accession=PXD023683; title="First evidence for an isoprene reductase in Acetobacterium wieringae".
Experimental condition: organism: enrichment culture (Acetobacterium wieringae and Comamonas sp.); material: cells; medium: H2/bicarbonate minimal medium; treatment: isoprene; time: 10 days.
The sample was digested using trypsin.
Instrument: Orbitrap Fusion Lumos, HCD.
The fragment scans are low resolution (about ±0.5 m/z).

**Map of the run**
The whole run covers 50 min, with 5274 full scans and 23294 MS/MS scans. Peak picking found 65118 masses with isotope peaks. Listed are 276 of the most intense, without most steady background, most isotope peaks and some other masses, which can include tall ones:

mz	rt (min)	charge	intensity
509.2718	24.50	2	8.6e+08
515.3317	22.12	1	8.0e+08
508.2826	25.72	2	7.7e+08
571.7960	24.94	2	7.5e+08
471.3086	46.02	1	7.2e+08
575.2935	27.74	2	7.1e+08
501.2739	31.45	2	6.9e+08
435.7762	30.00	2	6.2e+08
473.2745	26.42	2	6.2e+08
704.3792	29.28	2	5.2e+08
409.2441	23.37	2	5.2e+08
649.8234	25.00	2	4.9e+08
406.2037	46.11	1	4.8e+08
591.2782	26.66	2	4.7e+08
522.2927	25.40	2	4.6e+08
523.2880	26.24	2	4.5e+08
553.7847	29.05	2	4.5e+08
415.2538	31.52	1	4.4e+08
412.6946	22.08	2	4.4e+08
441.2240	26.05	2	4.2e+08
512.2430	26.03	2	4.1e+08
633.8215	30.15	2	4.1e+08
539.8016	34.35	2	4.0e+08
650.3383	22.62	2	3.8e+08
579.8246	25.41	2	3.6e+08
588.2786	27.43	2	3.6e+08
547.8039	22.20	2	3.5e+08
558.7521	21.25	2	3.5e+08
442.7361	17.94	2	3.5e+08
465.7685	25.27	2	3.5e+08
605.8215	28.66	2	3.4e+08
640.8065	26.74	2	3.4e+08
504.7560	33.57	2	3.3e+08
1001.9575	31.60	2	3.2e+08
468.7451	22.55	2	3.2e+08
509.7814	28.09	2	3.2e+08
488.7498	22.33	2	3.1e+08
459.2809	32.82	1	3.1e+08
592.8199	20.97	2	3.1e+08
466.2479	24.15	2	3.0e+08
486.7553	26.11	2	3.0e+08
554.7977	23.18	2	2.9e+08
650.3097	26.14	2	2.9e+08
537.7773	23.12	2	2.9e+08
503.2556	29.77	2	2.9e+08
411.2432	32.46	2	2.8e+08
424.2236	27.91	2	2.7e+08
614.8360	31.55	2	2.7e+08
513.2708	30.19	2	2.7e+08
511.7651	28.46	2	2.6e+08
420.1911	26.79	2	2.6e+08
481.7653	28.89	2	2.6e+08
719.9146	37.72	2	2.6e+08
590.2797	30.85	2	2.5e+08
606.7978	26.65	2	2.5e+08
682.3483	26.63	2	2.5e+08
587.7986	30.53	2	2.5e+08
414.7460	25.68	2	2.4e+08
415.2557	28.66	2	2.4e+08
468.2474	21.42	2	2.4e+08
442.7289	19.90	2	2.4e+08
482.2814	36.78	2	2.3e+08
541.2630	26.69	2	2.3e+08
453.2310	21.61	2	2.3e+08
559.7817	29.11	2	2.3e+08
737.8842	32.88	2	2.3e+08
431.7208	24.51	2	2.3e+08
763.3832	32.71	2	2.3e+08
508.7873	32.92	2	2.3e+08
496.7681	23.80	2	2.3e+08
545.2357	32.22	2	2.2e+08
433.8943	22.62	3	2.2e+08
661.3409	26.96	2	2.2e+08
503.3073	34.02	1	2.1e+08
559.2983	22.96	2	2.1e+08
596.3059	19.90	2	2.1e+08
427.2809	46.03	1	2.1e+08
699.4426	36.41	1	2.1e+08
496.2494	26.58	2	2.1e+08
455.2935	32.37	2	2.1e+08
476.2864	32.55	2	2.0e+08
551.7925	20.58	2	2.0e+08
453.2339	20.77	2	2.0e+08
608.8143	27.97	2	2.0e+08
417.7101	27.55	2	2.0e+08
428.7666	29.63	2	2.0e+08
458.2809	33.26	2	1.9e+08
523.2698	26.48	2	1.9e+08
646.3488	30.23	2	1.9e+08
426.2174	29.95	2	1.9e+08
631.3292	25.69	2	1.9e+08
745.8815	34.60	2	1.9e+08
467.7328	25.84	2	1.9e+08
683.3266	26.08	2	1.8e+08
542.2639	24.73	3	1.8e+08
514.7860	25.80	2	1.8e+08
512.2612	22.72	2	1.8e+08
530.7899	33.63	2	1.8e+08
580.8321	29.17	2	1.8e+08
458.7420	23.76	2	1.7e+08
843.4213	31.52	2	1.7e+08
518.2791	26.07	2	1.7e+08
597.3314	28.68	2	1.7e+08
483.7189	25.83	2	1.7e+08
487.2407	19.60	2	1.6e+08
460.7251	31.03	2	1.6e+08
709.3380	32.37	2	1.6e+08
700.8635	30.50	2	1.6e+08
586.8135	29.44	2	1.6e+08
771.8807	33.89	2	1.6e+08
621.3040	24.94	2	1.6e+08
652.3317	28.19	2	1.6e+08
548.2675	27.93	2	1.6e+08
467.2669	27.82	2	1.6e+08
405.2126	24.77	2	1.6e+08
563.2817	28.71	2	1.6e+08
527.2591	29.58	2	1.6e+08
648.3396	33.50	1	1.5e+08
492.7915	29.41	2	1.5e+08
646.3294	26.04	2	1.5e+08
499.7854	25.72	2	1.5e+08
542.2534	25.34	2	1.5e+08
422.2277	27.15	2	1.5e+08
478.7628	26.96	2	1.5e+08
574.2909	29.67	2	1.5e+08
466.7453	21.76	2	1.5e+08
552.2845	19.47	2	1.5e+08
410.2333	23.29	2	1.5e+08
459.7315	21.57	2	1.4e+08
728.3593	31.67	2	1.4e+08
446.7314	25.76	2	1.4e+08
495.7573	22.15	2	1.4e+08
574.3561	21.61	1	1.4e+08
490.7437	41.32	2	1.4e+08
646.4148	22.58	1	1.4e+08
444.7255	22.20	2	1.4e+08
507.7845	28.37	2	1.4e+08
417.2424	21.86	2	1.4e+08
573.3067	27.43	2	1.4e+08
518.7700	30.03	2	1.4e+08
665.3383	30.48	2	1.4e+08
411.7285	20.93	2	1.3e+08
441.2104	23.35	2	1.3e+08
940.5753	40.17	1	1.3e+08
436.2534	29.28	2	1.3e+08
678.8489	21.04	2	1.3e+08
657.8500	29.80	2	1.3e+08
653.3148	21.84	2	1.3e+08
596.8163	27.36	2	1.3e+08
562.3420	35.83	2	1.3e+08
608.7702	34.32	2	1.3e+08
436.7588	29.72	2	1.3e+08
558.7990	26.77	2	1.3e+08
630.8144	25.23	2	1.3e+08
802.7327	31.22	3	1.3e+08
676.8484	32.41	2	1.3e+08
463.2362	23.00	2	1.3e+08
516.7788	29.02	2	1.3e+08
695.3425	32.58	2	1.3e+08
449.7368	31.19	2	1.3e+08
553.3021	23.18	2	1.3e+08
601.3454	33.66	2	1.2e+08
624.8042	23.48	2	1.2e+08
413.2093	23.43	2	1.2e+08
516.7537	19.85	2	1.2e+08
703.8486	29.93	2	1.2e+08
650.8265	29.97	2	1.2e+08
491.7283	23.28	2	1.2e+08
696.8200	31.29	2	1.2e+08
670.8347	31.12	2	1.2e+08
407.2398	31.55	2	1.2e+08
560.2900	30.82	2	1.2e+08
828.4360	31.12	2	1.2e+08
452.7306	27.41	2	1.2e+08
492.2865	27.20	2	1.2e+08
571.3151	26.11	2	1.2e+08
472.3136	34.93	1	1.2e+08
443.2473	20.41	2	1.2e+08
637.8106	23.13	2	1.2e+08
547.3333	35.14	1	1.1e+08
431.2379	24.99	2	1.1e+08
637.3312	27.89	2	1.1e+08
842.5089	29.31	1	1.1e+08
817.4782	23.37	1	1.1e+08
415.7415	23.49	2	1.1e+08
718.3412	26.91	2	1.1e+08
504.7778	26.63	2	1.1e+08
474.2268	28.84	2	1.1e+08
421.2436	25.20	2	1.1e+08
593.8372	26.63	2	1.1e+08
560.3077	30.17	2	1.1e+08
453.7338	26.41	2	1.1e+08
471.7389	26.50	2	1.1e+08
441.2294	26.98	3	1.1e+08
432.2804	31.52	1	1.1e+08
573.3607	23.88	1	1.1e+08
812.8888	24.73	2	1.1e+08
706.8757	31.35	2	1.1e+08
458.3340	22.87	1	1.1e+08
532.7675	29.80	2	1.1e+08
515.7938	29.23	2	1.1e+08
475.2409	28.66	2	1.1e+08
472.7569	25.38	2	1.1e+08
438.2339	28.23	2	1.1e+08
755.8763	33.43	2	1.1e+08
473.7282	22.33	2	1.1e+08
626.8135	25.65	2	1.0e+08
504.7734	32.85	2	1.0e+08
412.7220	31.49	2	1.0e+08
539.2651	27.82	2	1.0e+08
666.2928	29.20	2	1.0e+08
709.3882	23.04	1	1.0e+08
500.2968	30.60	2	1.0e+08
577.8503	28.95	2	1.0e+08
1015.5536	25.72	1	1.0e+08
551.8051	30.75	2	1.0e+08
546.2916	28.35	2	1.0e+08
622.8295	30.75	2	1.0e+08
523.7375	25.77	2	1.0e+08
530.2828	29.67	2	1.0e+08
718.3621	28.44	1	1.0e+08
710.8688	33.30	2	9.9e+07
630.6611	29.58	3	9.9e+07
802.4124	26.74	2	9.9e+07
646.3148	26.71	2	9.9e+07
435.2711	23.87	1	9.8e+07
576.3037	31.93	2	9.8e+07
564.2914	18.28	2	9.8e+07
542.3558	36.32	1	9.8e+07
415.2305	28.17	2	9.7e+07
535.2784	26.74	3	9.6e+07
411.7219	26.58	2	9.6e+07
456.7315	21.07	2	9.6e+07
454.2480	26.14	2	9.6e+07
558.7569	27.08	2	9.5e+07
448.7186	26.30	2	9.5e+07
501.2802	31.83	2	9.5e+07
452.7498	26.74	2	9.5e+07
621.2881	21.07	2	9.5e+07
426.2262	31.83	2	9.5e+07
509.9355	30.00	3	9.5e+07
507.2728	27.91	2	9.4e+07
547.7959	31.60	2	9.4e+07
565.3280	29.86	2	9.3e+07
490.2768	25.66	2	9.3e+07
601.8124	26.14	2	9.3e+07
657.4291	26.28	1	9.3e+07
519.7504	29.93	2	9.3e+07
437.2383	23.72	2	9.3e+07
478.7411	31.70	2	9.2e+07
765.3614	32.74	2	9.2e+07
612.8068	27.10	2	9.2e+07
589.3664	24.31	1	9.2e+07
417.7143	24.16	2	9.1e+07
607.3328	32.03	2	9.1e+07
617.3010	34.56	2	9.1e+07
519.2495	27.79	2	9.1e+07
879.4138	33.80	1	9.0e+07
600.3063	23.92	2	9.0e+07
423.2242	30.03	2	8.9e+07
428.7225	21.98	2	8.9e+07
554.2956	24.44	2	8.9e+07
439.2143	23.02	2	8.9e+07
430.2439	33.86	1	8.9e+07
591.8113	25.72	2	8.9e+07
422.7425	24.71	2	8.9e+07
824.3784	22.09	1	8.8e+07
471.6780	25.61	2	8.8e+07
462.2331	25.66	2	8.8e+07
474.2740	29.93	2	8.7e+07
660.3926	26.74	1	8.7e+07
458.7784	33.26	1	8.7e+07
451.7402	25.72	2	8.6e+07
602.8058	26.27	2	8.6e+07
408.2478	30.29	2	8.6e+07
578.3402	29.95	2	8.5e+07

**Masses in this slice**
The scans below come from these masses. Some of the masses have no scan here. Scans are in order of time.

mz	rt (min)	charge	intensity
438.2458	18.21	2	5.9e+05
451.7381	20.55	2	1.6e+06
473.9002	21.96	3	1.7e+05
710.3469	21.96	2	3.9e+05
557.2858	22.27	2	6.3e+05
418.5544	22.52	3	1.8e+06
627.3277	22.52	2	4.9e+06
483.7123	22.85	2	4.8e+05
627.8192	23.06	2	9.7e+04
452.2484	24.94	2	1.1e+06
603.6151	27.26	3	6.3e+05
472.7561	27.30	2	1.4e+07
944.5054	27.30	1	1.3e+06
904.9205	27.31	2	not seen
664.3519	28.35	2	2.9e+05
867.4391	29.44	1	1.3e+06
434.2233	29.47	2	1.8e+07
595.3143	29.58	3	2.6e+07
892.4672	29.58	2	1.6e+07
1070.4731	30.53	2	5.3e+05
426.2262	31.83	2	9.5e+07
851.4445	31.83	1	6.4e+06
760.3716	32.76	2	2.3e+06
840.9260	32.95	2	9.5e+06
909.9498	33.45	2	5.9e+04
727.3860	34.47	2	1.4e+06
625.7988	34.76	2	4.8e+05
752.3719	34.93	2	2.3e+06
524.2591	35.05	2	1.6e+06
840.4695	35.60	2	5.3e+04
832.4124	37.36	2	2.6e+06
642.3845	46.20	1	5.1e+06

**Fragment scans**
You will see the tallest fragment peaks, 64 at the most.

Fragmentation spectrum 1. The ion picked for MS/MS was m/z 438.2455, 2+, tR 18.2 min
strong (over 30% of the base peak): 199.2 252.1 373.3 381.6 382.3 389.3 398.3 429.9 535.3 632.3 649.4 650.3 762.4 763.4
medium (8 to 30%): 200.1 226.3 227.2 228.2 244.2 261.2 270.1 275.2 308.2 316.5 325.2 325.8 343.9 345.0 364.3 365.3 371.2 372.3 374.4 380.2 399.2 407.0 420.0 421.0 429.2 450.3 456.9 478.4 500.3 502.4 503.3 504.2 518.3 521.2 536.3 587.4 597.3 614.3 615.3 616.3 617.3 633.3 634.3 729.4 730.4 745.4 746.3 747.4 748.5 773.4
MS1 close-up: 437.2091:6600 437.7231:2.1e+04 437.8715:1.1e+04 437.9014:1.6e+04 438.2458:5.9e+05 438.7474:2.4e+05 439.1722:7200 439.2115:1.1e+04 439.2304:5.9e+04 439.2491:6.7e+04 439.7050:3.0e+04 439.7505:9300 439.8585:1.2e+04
Fragment assignments:
261.2,y2
398.3,y3
535.3,y4
649.4,y5
325.2,y5(2+)
762.4,y6
381.6,y6(2+)
227.2,b2
478.4,b4
615.3,b5
729.4,b6
244.2,y2-NH3
380.2,y3-H2O
745.4,y6-NH3
199.2,a2
429.2,prec-H2O(2+)
399.2,y3 13C
536.3,y4 13C
650.3,y5 13C
746.3,y6-NH3 13C
763.4,y6 13C
Call: ILNHHNK
Reliability: 0.95

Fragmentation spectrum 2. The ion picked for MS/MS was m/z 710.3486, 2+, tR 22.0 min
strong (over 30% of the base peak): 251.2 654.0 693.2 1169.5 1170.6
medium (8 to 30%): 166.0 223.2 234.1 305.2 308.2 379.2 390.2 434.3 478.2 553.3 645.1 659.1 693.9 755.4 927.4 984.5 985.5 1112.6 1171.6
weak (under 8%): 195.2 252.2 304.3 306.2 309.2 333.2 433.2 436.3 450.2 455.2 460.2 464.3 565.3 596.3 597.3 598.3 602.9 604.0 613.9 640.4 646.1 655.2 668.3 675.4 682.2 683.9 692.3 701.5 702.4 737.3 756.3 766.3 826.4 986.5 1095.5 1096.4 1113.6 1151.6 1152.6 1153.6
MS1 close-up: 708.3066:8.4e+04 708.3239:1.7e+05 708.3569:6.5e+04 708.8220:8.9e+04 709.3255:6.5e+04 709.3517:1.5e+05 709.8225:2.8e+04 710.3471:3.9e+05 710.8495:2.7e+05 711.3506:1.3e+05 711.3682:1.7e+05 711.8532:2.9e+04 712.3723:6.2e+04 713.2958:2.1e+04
Fragment assignments:
305.2,y3
434.3,y4
597.3,y5
755.4,y7
826.4,y8
927.4,y9
464.3,y9(2+)
984.5,y10
1112.6,y11
1169.5,y12
654.0,y13(2+)
251.2,b2
308.2,b3
436.3,b4
766.3,b8
986.5,b10
737.3,y7-H2O
1095.5,y11-NH3
1151.6,y12-H2O
1152.6,y12-NH3
234.1,b2-NH3
223.2,a2
701.5,prec-H2O(2+)
756.3,y7 13C
985.5,y10 13C
1113.6,y11 13C
1153.6,y12-NH3 13C
Call: LHGQGTATGYEGTK
Reliability: 0.99

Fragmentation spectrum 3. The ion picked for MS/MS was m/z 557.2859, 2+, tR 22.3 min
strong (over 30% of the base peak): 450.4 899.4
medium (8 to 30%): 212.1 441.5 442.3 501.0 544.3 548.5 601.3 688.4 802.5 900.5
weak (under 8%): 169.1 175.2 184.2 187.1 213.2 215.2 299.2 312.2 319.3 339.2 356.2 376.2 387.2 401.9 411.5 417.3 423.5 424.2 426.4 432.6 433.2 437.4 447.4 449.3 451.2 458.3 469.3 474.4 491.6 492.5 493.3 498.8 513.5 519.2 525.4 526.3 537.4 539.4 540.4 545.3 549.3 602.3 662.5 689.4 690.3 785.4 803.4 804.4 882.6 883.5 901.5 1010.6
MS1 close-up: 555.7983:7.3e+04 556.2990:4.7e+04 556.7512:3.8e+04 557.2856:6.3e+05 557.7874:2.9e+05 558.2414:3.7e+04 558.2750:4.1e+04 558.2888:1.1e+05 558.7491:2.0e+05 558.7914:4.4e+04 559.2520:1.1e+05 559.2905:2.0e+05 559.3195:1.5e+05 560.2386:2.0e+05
Fragment assignments:
376.2,y4
544.3,y6
601.3,y7
688.4,y8
802.5,y9
401.9,y9(2+)
899.4,y10
450.4,y10(2+)
501.0,y11(2+)
215.2,b2
426.4,b4
785.4,y9-NH3
187.1,a2
548.5,prec-H2O(2+)
545.3,y6 13C
602.3,y7 13C
689.4,y8 13C
803.4,y9 13C
900.5,y10 13C
Call: LTPNSGPAGGSR
Reliability: 0.99

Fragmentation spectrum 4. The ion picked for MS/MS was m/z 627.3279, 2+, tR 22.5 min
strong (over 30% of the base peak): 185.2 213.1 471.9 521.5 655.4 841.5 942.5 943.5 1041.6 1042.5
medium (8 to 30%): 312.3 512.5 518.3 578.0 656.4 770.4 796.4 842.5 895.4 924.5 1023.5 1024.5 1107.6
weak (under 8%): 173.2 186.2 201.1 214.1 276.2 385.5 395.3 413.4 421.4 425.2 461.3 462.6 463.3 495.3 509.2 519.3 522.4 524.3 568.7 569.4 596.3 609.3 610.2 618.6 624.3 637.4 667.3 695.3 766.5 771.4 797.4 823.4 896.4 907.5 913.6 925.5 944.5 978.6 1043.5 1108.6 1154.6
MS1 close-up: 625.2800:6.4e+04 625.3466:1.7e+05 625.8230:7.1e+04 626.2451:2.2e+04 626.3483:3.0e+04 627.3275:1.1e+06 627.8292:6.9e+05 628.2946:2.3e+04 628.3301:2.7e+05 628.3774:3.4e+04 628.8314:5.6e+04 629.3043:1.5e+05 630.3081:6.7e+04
Fragment assignments:
276.2,y2
461.3,y4
518.3,y5
655.4,y6
770.4,y7
841.5,y8
421.4,y8(2+)
942.5,y9
471.9,y9(2+)
1041.6,y10
521.5,y10(2+)
1154.6,y11
578.0,y11(2+)
213.1,b2
312.3,b3
413.4,b4
907.5,b9
978.6,b10
1107.6,b11
637.4,y6-H2O
823.4,y8-H2O
924.5,y9-H2O
1023.5,y10-H2O
512.5,y10-H2O(2+)
395.3,b4-H2O
185.2,a2
519.3,y5 13C
656.4,y6 13C
771.4,y7 13C
842.5,y8 13C
943.5,y9 13C
1042.5,y10 13C
1108.6,b11 13C
Call: VIVTADHGNAEK
Reliability: 0.99

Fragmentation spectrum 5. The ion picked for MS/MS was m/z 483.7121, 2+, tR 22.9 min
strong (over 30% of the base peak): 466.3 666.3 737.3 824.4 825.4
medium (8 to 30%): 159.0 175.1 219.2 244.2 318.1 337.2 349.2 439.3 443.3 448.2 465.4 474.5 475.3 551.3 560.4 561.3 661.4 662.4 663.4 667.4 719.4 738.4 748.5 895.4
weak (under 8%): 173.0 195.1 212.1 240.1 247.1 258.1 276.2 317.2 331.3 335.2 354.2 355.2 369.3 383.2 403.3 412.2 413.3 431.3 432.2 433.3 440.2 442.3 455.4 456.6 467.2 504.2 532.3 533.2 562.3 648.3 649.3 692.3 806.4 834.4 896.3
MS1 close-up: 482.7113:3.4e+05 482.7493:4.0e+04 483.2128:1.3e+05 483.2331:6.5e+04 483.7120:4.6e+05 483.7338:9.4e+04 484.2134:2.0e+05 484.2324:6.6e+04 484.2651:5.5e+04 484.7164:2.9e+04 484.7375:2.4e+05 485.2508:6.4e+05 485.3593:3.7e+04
Fragment assignments: no ion series assigned
Call: unidentified

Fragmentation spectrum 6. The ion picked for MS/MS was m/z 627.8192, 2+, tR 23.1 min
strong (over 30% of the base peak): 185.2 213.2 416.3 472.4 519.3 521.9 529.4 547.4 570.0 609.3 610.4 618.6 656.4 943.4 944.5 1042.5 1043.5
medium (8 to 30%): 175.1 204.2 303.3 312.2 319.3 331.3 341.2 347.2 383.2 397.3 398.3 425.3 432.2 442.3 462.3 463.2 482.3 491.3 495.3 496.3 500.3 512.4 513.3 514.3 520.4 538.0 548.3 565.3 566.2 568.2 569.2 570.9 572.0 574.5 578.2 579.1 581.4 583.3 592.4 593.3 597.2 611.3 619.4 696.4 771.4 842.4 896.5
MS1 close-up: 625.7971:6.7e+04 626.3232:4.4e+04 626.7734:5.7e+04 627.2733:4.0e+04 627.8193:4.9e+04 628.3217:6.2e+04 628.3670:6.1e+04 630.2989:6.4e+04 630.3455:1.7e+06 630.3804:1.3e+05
Compared with scan 4, the neutral mass is about 0.98 Da heavier. The peaks in common include scan 4's b2, b3, y9(2+) and y10(2+).
Fragment assignments:
347.2,y3
462.3,y4
519.3,y5
656.4,y6
771.4,y7
842.4,y8
943.4,y9
472.4,y9(2+)
1042.5,y10
521.9,y10(2+)
213.2,b2
312.2,b3
581.4,b6-H2O
185.2,a2
618.6,prec-H2O(2+)
520.4,y5 13C
944.5,y9 13C
1043.5,y10 13C
Call: VIVTADHGN[+0.9840]AEK
Reliability: 0.95

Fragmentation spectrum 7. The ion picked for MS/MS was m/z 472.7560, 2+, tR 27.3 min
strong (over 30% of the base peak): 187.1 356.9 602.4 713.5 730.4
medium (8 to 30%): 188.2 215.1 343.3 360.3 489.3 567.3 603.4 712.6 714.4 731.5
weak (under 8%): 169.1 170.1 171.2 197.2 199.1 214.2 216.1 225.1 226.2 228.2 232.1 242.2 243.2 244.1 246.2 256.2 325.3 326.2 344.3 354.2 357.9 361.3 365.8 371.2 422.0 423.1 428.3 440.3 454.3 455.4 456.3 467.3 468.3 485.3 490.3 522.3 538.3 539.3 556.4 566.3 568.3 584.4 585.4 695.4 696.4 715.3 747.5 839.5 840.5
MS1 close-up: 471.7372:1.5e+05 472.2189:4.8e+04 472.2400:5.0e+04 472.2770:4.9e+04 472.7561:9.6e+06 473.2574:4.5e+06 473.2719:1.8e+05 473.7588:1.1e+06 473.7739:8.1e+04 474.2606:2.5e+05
Fragment assignments:
246.2,y2
360.3,y3
489.3,y4
602.4,y5
730.4,y6
365.8,y6(2+)
215.1,b2
456.3,b4
228.2,y2-H2O
584.4,y5-H2O
713.5,y6-NH3
356.9,y6-H2O(2+)
197.2,b2-H2O
325.3,b3-H2O
567.3,b5-H2O
187.1,a2
428.3,a4
343.3,b3 or y3-NH3
361.3,y3 13C
490.3,y4 13C
603.4,y5 13C
714.4,y6-NH3 13C
731.5,y6 13C
Call: DVQLENVK
Reliability: 0.85

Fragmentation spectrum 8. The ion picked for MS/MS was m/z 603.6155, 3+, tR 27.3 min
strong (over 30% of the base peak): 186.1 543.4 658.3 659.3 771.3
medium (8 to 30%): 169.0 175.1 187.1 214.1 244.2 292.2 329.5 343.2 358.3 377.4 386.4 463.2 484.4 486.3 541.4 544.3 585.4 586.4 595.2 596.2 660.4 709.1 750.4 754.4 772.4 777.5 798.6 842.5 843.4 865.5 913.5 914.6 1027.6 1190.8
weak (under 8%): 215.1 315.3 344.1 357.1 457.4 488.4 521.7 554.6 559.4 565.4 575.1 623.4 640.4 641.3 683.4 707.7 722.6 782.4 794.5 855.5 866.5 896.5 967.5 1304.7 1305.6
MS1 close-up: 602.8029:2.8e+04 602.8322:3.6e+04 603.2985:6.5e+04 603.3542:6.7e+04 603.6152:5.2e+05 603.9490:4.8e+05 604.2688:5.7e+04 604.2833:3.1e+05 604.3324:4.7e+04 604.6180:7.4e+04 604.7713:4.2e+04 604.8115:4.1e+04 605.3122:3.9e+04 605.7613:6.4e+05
Fragment assignments:
175.1,y1
486.3,y4
543.4,y5
658.3,y6
771.3,y7
386.4,y7(2+)
842.5,y8
913.5,y9
457.4,y9(2+)
1027.6,y10
343.2,y10(3+)
1190.8,y11
1304.7,y12
798.6,y14(2+)
214.1,b2
377.4,b3
782.4,b6
896.5,b7
967.5,b8
484.4,b8(2+)
640.4,y6-H2O
488.4,b4-NH3
186.1,a2
754.4,y7-NH3 or a6
544.3,y5 13C
659.3,y6 13C
772.4,y7 13C
843.4,y8 13C
914.6,y9 13C
Call: NVYQNYNAAIN[+0.9840]GSSHR
Reliability: 0.95

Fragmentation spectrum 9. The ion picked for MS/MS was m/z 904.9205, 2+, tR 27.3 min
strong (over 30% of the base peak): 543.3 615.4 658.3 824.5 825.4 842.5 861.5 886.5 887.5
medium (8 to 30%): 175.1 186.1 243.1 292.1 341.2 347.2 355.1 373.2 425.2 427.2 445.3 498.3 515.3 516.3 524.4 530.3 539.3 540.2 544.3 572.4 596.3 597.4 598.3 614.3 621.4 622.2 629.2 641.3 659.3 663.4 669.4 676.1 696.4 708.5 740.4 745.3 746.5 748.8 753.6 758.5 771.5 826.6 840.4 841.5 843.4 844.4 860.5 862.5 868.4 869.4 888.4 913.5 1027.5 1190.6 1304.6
Same neutral mass as scan 8, in a different charge state and at about the same time. The peaks in common include scan 8's y5, y6, y7, y8, y9, y10, y11 and y12.
Fragment assignments:
175.1,y1
543.3,y5
658.3,y6
771.5,y7
842.5,y8
913.5,y9
1027.5,y10
1190.6,y11
1304.6,y12
641.3,y6-NH3
825.4,y8-NH3
186.1,a2
868.4,a7
826.6,y8-NH3 13C
843.4,y8 13C
Call: NVYQNYNAAIN[+0.9840]GSSHR
Reliability: 0.80

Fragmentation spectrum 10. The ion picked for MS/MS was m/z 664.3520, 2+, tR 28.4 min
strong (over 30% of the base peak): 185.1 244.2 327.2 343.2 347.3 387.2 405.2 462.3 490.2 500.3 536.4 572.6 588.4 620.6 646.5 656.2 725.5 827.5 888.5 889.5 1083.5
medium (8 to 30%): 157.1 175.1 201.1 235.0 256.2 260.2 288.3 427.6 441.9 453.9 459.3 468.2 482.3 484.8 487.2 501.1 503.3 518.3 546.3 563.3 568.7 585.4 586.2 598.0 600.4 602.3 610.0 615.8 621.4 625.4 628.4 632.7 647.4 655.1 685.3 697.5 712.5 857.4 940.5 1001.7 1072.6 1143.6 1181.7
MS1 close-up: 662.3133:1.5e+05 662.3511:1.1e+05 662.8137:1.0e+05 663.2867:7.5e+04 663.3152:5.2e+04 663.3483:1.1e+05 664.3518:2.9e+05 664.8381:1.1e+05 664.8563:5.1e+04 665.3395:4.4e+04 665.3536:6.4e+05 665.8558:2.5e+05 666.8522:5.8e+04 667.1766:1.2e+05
Fragment assignments:
260.2,y2
459.3,y4
588.4,y5
725.5,y6
888.5,y7
1001.7,y8
1072.6,y9
1143.6,y10
572.6,y10(2+)
185.1,b2
256.2,b3
327.2,b4
940.5,b9
1181.7,b11
585.4,b6-H2O
157.1,a2
712.5,a7
Call: SPAALYHEAQLK
Reliability: 0.99

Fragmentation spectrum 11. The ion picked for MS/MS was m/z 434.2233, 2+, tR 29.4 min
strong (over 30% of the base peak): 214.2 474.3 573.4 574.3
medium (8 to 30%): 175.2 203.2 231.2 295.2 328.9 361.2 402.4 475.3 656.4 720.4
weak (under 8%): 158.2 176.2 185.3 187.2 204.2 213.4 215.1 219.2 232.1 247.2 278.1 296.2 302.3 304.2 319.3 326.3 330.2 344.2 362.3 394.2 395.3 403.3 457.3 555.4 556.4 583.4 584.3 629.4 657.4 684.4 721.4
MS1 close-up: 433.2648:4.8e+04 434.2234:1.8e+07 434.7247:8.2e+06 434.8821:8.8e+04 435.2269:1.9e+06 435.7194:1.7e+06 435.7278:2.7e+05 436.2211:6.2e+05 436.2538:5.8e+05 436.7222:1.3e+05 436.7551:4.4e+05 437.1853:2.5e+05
Fragment assignments:
175.2,y1
304.2,y2
361.2,y3
474.3,y4
573.4,y5
720.4,y6
295.2,b2
394.2,b3
344.2,y3-NH3
457.3,y4-NH3
556.4,y5-NH3
362.3,y3 13C
395.3,b3 13C
475.3,y4 13C
574.3,y5 13C
721.4,y6 13C
Call: FM[+15.9949]VIGER
Reliability: 0.99

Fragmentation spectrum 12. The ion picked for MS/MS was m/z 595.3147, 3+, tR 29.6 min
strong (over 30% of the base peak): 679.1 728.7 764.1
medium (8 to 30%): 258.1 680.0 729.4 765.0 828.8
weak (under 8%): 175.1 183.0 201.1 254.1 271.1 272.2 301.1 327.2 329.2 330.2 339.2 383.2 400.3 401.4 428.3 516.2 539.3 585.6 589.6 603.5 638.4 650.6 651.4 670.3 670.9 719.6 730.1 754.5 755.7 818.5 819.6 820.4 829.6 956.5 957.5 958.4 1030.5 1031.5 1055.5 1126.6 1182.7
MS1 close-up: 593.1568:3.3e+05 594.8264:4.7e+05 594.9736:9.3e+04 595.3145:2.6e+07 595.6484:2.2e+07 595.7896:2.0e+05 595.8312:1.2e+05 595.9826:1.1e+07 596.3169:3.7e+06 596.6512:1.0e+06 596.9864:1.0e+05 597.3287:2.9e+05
Fragment assignments:
401.4,y3
201.1,y3(2+)
603.5,y5
818.5,y7
1030.5,y9
650.6,y11(2+)
679.1,y12(2+)
728.7,y13(2+)
764.1,y14(2+)
828.8,y15(2+)
258.1,b3
329.2,b4
719.6,y13-H2O(2+)
819.6,y15-H2O(2+)
589.6,prec-H2O(3+)
1031.5,y9 13C
Call: GAEAVGIRPDSQSDIIR
Reliability: 0.99

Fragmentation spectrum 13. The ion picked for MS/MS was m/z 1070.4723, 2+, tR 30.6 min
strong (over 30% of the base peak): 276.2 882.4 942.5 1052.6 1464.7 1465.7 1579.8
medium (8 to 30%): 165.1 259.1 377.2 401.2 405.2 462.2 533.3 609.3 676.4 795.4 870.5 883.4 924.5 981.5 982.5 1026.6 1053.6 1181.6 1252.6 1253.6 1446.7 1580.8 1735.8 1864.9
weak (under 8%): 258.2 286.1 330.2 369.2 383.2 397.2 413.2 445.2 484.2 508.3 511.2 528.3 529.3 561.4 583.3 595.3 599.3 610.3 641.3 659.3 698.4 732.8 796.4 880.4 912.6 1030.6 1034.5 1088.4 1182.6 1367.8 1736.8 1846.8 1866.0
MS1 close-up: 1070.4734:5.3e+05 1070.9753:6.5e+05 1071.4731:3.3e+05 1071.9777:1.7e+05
Fragment assignments:
508.3,y4
609.3,y5
795.4,y7
882.4,y8
981.5,y9
1052.6,y10
1181.6,y11
1252.6,y12
1367.8,y13
1464.7,y14
732.8,y14(2+)
1579.8,y15
1735.8,y17
405.2,b3
462.2,b4
561.4,b5
676.4,b6
1088.4,b10
1034.5,y10-H2O
1446.7,y14-H2O
258.2,b2-H2O
259.1,b2-NH3
445.2,b4-NH3
659.3,b6-NH3
870.5,b8-H2O
942.5,b9-NH3
533.3,a5
276.2,b2 or y2
377.2,y3 or a3
1864.9,y18 or b18
610.3,y5 13C
796.4,y7 13C
883.4,y8 13C
982.5,y9 13C
1053.6,y10 13C
1182.6,y11 13C
1253.6,y12 13C
1465.7,y14 13C
1580.8,y15 13C
1736.8,y17 13C
Call: FQEGVDPDAEAVSGETMTEK
Reliability: 0.98

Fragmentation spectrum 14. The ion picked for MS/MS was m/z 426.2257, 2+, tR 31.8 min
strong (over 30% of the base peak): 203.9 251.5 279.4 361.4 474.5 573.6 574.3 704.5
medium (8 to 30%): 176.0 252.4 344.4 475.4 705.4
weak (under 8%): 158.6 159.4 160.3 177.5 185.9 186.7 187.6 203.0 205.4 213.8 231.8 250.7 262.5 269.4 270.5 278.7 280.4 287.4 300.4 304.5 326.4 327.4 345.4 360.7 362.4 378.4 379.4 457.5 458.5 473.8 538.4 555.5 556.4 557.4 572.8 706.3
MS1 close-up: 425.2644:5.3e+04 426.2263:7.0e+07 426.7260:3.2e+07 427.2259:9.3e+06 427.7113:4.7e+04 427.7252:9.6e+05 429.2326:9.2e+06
Compared with scan 11, this peptide measures about 16.00 Da lighter. Shared peaks include that scan's y3, y4 and y5. Shifted by that mass: scan 11's b2 to 279.4, b3 to 378.4, y6 to 704.5.
Fragment assignments:
361.4,y3
474.5,y4
573.6,y5
704.5,y6
279.4,b2
378.4,b3
457.5,y4-NH3
556.4,y5-NH3
362.4,y3 13C
379.4,b3 13C
458.5,y4-NH3 13C
475.4,y4 13C
557.4,y5-NH3 13C
705.4,y6 13C
Call: FMVIGER
Reliability: 0.95

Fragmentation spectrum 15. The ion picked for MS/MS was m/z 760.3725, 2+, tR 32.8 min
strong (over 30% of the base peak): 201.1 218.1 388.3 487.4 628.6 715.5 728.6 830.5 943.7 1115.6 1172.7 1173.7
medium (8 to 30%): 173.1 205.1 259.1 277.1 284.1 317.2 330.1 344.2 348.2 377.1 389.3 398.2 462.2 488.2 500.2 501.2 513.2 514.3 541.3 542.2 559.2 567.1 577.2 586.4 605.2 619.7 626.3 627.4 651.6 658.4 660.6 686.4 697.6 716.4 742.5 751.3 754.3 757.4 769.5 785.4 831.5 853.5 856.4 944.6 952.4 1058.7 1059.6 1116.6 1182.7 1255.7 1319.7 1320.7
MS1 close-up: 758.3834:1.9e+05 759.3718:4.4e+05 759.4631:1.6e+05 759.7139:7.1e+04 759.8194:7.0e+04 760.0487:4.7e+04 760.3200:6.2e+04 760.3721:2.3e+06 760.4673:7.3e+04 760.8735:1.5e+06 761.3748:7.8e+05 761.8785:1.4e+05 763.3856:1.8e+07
Fragment assignments:
218.1,y2
317.2,y3
388.3,y4
487.4,y5
586.4,y6
715.5,y7
830.5,y8
943.7,y9
1058.7,y10
1115.6,y11
1172.7,y12
1319.7,y13
660.6,y13(2+)
201.1,b2
348.2,b3
462.2,b5
577.2,b6
330.1,b3-H2O
559.2,b6-H2O
173.1,a2
377.1,a4
751.3,prec-H2O(2+)
389.3,y4 13C
488.2,y5 13C
831.5,y8 13C
944.6,y9 13C
1059.6,y10 13C
1116.6,y11 13C
1173.7,y12 13C
1320.7,y13 13C
Call: AEM[+15.9949]GGDLDEVVAVAK
Reliability: 0.99

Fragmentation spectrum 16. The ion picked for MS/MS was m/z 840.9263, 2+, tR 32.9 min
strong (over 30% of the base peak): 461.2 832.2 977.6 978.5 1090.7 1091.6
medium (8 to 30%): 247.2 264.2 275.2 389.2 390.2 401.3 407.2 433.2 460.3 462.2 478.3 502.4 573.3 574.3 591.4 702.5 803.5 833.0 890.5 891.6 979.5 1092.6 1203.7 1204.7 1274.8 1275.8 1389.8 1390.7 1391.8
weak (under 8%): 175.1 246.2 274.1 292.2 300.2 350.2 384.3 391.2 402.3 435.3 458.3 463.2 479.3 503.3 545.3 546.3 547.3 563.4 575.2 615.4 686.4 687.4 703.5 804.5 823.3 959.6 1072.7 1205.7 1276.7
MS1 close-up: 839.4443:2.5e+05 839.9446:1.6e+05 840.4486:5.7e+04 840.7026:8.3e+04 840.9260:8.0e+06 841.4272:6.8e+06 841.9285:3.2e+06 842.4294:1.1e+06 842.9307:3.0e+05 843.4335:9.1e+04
Fragment assignments:
175.1,y1
401.3,y3
502.4,y4
615.4,y5
702.5,y6
803.5,y7
890.5,y8
977.6,y9
1090.7,y10
1203.7,y11
1274.8,y12
1389.8,y13
292.2,b2
407.2,b3
478.3,b4
591.4,b5
979.5,b9
384.3,y3-NH3
959.6,y9-H2O
1072.7,y10-H2O
274.1,b2-H2O
275.2,b2-NH3
389.2,b3-H2O
390.2,b3-NH3
460.3,b4-H2O
461.2,b4-NH3
573.3,b5-H2O
574.3,b5-NH3
686.4,b6-H2O
264.2,a2
563.4,a5
832.2,prec-H2O(2+)
391.2,b3-NH3 13C
462.2,b4-NH3 13C
479.3,b4 13C
503.3,y4 13C
575.2,b5-NH3 13C
703.5,y6 13C
804.5,y7 13C
891.6,y8 13C
978.5,y9 13C
1091.6,y10 13C
1204.7,y11 13C
1275.8,y12 13C
1390.7,y13 13C
Call: QYDAIISSTSITPER
Reliability: 0.99

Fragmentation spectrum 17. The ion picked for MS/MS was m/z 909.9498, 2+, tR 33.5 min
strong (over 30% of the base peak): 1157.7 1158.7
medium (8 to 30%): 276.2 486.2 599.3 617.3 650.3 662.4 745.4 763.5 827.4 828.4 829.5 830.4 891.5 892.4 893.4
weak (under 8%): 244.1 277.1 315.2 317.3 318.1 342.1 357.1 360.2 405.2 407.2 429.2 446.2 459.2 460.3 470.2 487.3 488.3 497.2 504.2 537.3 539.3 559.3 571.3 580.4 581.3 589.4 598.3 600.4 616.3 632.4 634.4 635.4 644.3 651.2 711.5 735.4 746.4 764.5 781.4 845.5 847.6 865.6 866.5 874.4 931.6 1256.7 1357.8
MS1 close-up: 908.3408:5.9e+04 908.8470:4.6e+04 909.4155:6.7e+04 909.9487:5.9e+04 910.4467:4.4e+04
Fragment assignments:
317.3,y3
446.2,y4
559.3,y5
874.4,y8
931.6,y9
1157.7,y11
1256.7,y12
1357.8,y13
315.2,b3
662.4,b6
644.3,b6-H2O
634.4,a6
1158.7,y11 13C
Call: GQEM[+15.9949]TVPEGTTILEAAR
Reliability: 0.99

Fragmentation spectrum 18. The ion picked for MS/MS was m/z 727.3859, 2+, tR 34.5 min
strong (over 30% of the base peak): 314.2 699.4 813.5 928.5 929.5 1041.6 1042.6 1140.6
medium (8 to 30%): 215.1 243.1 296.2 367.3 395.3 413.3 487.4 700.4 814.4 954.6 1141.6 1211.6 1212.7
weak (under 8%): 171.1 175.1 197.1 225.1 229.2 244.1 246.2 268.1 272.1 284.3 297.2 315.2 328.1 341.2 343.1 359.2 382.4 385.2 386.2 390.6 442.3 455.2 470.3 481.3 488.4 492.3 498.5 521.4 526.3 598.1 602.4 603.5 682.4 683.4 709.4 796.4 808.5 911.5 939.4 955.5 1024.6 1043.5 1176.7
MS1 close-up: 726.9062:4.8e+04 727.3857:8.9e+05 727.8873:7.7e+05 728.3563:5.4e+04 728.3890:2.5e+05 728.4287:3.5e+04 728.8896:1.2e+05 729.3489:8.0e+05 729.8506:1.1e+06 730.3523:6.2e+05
Fragment assignments:
175.1,y1
246.2,y2
359.2,y3
487.4,y4
602.4,y5
699.4,y6
813.5,y7
928.5,y8
1041.6,y9
521.4,y9(2+)
1140.6,y10
1211.6,y11
243.1,b2
314.2,b3
413.3,b4
526.3,b5
229.2,y2-NH3
470.3,y4-NH3
682.4,y6-NH3
796.4,y7-NH3
911.5,y8-NH3
1024.6,y9-NH3
225.1,b2-H2O
296.2,b3-H2O
395.3,b4-H2O
215.1,a2
385.2,a4
498.5,a5
488.4,y4 13C
700.4,y6 13C
814.4,y7 13C
929.5,y8 13C
1042.6,y9 13C
1141.6,y10 13C
1212.7,y11 13C
Call: ELAVLDNPDQLAR
Reliability: 0.99

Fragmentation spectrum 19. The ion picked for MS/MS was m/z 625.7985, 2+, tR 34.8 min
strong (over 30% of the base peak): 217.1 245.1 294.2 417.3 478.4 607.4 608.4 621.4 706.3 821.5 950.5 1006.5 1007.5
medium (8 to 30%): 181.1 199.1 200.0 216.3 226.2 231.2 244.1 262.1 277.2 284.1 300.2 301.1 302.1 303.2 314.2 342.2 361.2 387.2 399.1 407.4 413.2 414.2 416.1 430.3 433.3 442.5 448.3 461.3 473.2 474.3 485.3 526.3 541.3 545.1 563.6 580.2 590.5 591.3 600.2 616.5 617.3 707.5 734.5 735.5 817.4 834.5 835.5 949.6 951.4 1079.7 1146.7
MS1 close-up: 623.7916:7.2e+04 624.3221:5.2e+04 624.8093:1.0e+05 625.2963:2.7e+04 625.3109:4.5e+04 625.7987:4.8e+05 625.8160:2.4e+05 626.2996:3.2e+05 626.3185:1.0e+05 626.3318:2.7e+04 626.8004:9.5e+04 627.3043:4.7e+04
Fragment assignments:
294.2,y2
407.4,y3
478.4,y4
607.4,y5
706.3,y6
834.5,y7
949.6,y8
1006.5,y9
245.1,b2
417.3,b4
545.1,b5
277.2,y2-NH3
461.3,y4-NH3
284.1,b3-H2O
399.1,b4-H2O
217.1,a2
608.4,y5 13C
707.5,y6 13C
835.5,y7 13C
1007.5,y9 13C
Call: DEGDQVEAIFK
Reliability: 0.99

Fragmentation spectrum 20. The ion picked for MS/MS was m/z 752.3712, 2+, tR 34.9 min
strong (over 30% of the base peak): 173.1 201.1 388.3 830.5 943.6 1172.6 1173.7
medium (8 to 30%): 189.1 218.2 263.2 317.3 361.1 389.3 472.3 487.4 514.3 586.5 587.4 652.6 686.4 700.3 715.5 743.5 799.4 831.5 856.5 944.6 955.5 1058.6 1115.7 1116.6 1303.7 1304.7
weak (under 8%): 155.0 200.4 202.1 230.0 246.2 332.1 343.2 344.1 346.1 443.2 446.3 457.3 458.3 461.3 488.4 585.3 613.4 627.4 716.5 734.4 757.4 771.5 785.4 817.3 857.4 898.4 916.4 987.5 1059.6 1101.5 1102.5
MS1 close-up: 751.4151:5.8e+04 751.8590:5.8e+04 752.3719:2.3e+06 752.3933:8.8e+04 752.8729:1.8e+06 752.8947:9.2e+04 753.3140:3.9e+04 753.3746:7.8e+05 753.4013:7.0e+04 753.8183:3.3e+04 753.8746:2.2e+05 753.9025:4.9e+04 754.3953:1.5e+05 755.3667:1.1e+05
Relative to scan 15, the neutral mass is about 16.00 Da lighter. Shared peaks include scan 15's y5, y6, y7, y8, y9, y10, y11 and y12. Moved by the same mass, divided by the ion's charge: scan 15's b3 to 332.1, b5 to 446.3, y13 to 1303.7, y13(2+) to 652.6.
Fragment assignments:
218.2,y2
317.3,y3
388.3,y4
487.4,y5
586.5,y6
715.5,y7
830.5,y8
943.6,y9
472.3,y9(2+)
1058.6,y10
1115.7,y11
1172.6,y12
1303.7,y13
652.6,y13(2+)
201.1,b2
332.1,b3
446.3,b5
173.1,a2
361.1,a4
743.5,prec-H2O(2+)
488.4,y5 13C
716.5,y7 13C
831.5,y8 13C
944.6,y9 13C
1059.6,y10 13C
1116.6,y11 13C
1173.7,y12 13C
1304.7,y13 13C
Call: AEMGGDLDEVVAVAK
Reliability: 0.99

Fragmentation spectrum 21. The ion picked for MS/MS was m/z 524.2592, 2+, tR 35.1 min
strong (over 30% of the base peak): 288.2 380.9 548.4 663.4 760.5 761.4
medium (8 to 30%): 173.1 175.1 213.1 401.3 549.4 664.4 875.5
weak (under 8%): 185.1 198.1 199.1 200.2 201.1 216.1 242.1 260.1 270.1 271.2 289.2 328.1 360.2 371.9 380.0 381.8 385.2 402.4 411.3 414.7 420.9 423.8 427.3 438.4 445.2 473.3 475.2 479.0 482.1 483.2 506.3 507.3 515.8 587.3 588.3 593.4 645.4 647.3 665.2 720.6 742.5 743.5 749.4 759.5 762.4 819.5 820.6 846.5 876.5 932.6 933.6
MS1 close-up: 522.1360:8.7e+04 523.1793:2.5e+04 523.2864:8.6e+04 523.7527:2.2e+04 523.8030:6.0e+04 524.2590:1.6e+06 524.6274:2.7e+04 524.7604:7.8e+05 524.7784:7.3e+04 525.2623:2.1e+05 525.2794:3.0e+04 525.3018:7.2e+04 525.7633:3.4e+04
Fragment assignments:
175.1,y1
401.3,y3
548.4,y4
663.4,y5
760.5,y6
380.9,y6(2+)
875.5,y7
438.4,y7(2+)
932.6,y8
173.1,b2
647.3,b6
743.5,y6-NH3
270.1,b3-H2O
288.2,y2 or b3
402.4,y3 13C
549.4,y4 13C
664.4,y5 13C
761.4,y6 13C
876.5,y7 13C
Call: N[+0.9840]GDPDFIIR
Reliability: 0.98

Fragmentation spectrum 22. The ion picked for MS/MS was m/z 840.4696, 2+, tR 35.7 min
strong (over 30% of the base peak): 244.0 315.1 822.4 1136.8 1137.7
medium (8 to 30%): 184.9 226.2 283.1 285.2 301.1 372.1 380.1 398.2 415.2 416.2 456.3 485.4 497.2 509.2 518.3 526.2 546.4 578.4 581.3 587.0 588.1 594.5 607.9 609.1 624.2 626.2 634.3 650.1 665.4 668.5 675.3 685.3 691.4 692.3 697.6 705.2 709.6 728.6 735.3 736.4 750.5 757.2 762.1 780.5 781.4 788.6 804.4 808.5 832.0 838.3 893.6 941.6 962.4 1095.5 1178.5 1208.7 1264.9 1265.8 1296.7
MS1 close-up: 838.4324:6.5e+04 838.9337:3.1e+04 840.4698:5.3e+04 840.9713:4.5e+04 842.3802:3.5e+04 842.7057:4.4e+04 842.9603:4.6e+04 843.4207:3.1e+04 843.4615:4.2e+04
Fragment assignments:
728.6,y7
1136.8,y11
1264.9,y12
315.1,b3
398.2,b4-H2O
526.2,b5-H2O
624.2,b6-NH3
822.4,b8-NH3
226.2,y2-H2O or b2-H2O
244.0,b2 or y2
1137.7,y11 13C
1265.8,y12 13C
Call: DQATQPVVLATQAIPK
Reliability: 0.90

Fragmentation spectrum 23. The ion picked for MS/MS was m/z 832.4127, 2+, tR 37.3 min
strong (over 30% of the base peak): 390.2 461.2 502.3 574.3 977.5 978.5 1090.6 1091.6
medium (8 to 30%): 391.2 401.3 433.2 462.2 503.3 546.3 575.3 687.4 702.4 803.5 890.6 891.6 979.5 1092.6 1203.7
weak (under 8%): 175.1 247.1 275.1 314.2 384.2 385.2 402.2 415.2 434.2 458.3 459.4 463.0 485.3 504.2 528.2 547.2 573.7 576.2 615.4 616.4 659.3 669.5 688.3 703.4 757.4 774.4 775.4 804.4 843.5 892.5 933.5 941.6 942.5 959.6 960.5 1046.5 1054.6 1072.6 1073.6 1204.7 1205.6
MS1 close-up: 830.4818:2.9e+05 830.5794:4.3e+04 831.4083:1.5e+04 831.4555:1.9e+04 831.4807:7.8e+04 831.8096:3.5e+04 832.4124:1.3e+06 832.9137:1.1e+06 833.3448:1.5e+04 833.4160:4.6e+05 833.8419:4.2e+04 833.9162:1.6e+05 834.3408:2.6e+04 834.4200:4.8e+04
Relative to scan 16, the neutral mass is about 17.03 Da lighter. Recurring here: that scan's y4, y5, y6, y7, y8, y9, y10 and y11. Shifted by that mass: that scan's b2 to 275.1, b3 to 390.2, b4 to 461.2, b5 to 574.3.
Fragment assignments:
175.1,y1
401.3,y3
502.3,y4
615.4,y5
702.4,y6
803.5,y7
890.6,y8
977.5,y9
1090.6,y10
1203.7,y11
275.1,b2
390.2,b3
461.2,b4
574.3,b5
687.4,b6
774.4,b7
384.2,y3-NH3
485.3,y4-NH3
959.6,y9-H2O
1072.6,y10-H2O
757.4,b7-NH3
843.5,b8-H2O
247.1,a2
433.2,a4
546.3,a5
385.2,y3-NH3 13C
391.2,b3 13C
462.2,b4 13C
503.3,y4 13C
575.3,b5 13C
616.4,y5 13C
688.3,b6 13C
703.4,y6 13C
775.4,b7 13C
804.4,y7 13C
891.6,y8 13C
978.5,y9 13C
1091.6,y10 13C
1204.7,y11 13C
Call: [-17.0265]-QYDAIISSTSITPER
Reliability: 0.99

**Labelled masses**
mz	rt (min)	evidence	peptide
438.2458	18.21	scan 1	ILNHHNK
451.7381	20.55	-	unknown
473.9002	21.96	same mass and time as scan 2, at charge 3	LHGQGTATGYEGTK
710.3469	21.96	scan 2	LHGQGTATGYEGTK
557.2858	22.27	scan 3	LTPNSGPAGGSR
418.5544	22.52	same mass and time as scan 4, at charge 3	VIVTADHGNAEK
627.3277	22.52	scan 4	VIVTADHGNAEK
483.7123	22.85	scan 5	unknown
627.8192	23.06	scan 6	VIVTADHGN[+0.9840]AEK
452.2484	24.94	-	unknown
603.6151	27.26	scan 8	NVYQNYNAAIN[+0.9840]GSSHR
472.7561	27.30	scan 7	DVQLENVK
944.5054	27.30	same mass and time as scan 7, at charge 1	DVQLENVK
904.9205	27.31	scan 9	NVYQNYNAAIN[+0.9840]GSSHR (uncertain)
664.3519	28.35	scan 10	SPAALYHEAQLK
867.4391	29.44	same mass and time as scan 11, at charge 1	FM[+15.9949]VIGER
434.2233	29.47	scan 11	FM[+15.9949]VIGER
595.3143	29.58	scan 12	GAEAVGIRPDSQSDIIR
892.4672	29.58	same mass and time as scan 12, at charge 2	GAEAVGIRPDSQSDIIR
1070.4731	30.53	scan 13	FQEGVDPDAEAVSGETMTEK
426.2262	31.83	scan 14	FMVIGER
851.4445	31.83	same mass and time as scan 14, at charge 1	FMVIGER
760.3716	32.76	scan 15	AEM[+15.9949]GGDLDEVVAVAK
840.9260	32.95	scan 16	QYDAIISSTSITPER
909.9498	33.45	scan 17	GQEM[+15.9949]TVPEGTTILEAAR
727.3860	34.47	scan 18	ELAVLDNPDQLAR
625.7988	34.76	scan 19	DEGDQVEAIFK
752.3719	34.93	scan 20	AEMGGDLDEVVAVAK
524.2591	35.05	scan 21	N[+0.9840]GDPDFIIR
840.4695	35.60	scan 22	DQATQPVVLATQAIPK
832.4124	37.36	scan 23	[-17.0265]-QYDAIISSTSITPER
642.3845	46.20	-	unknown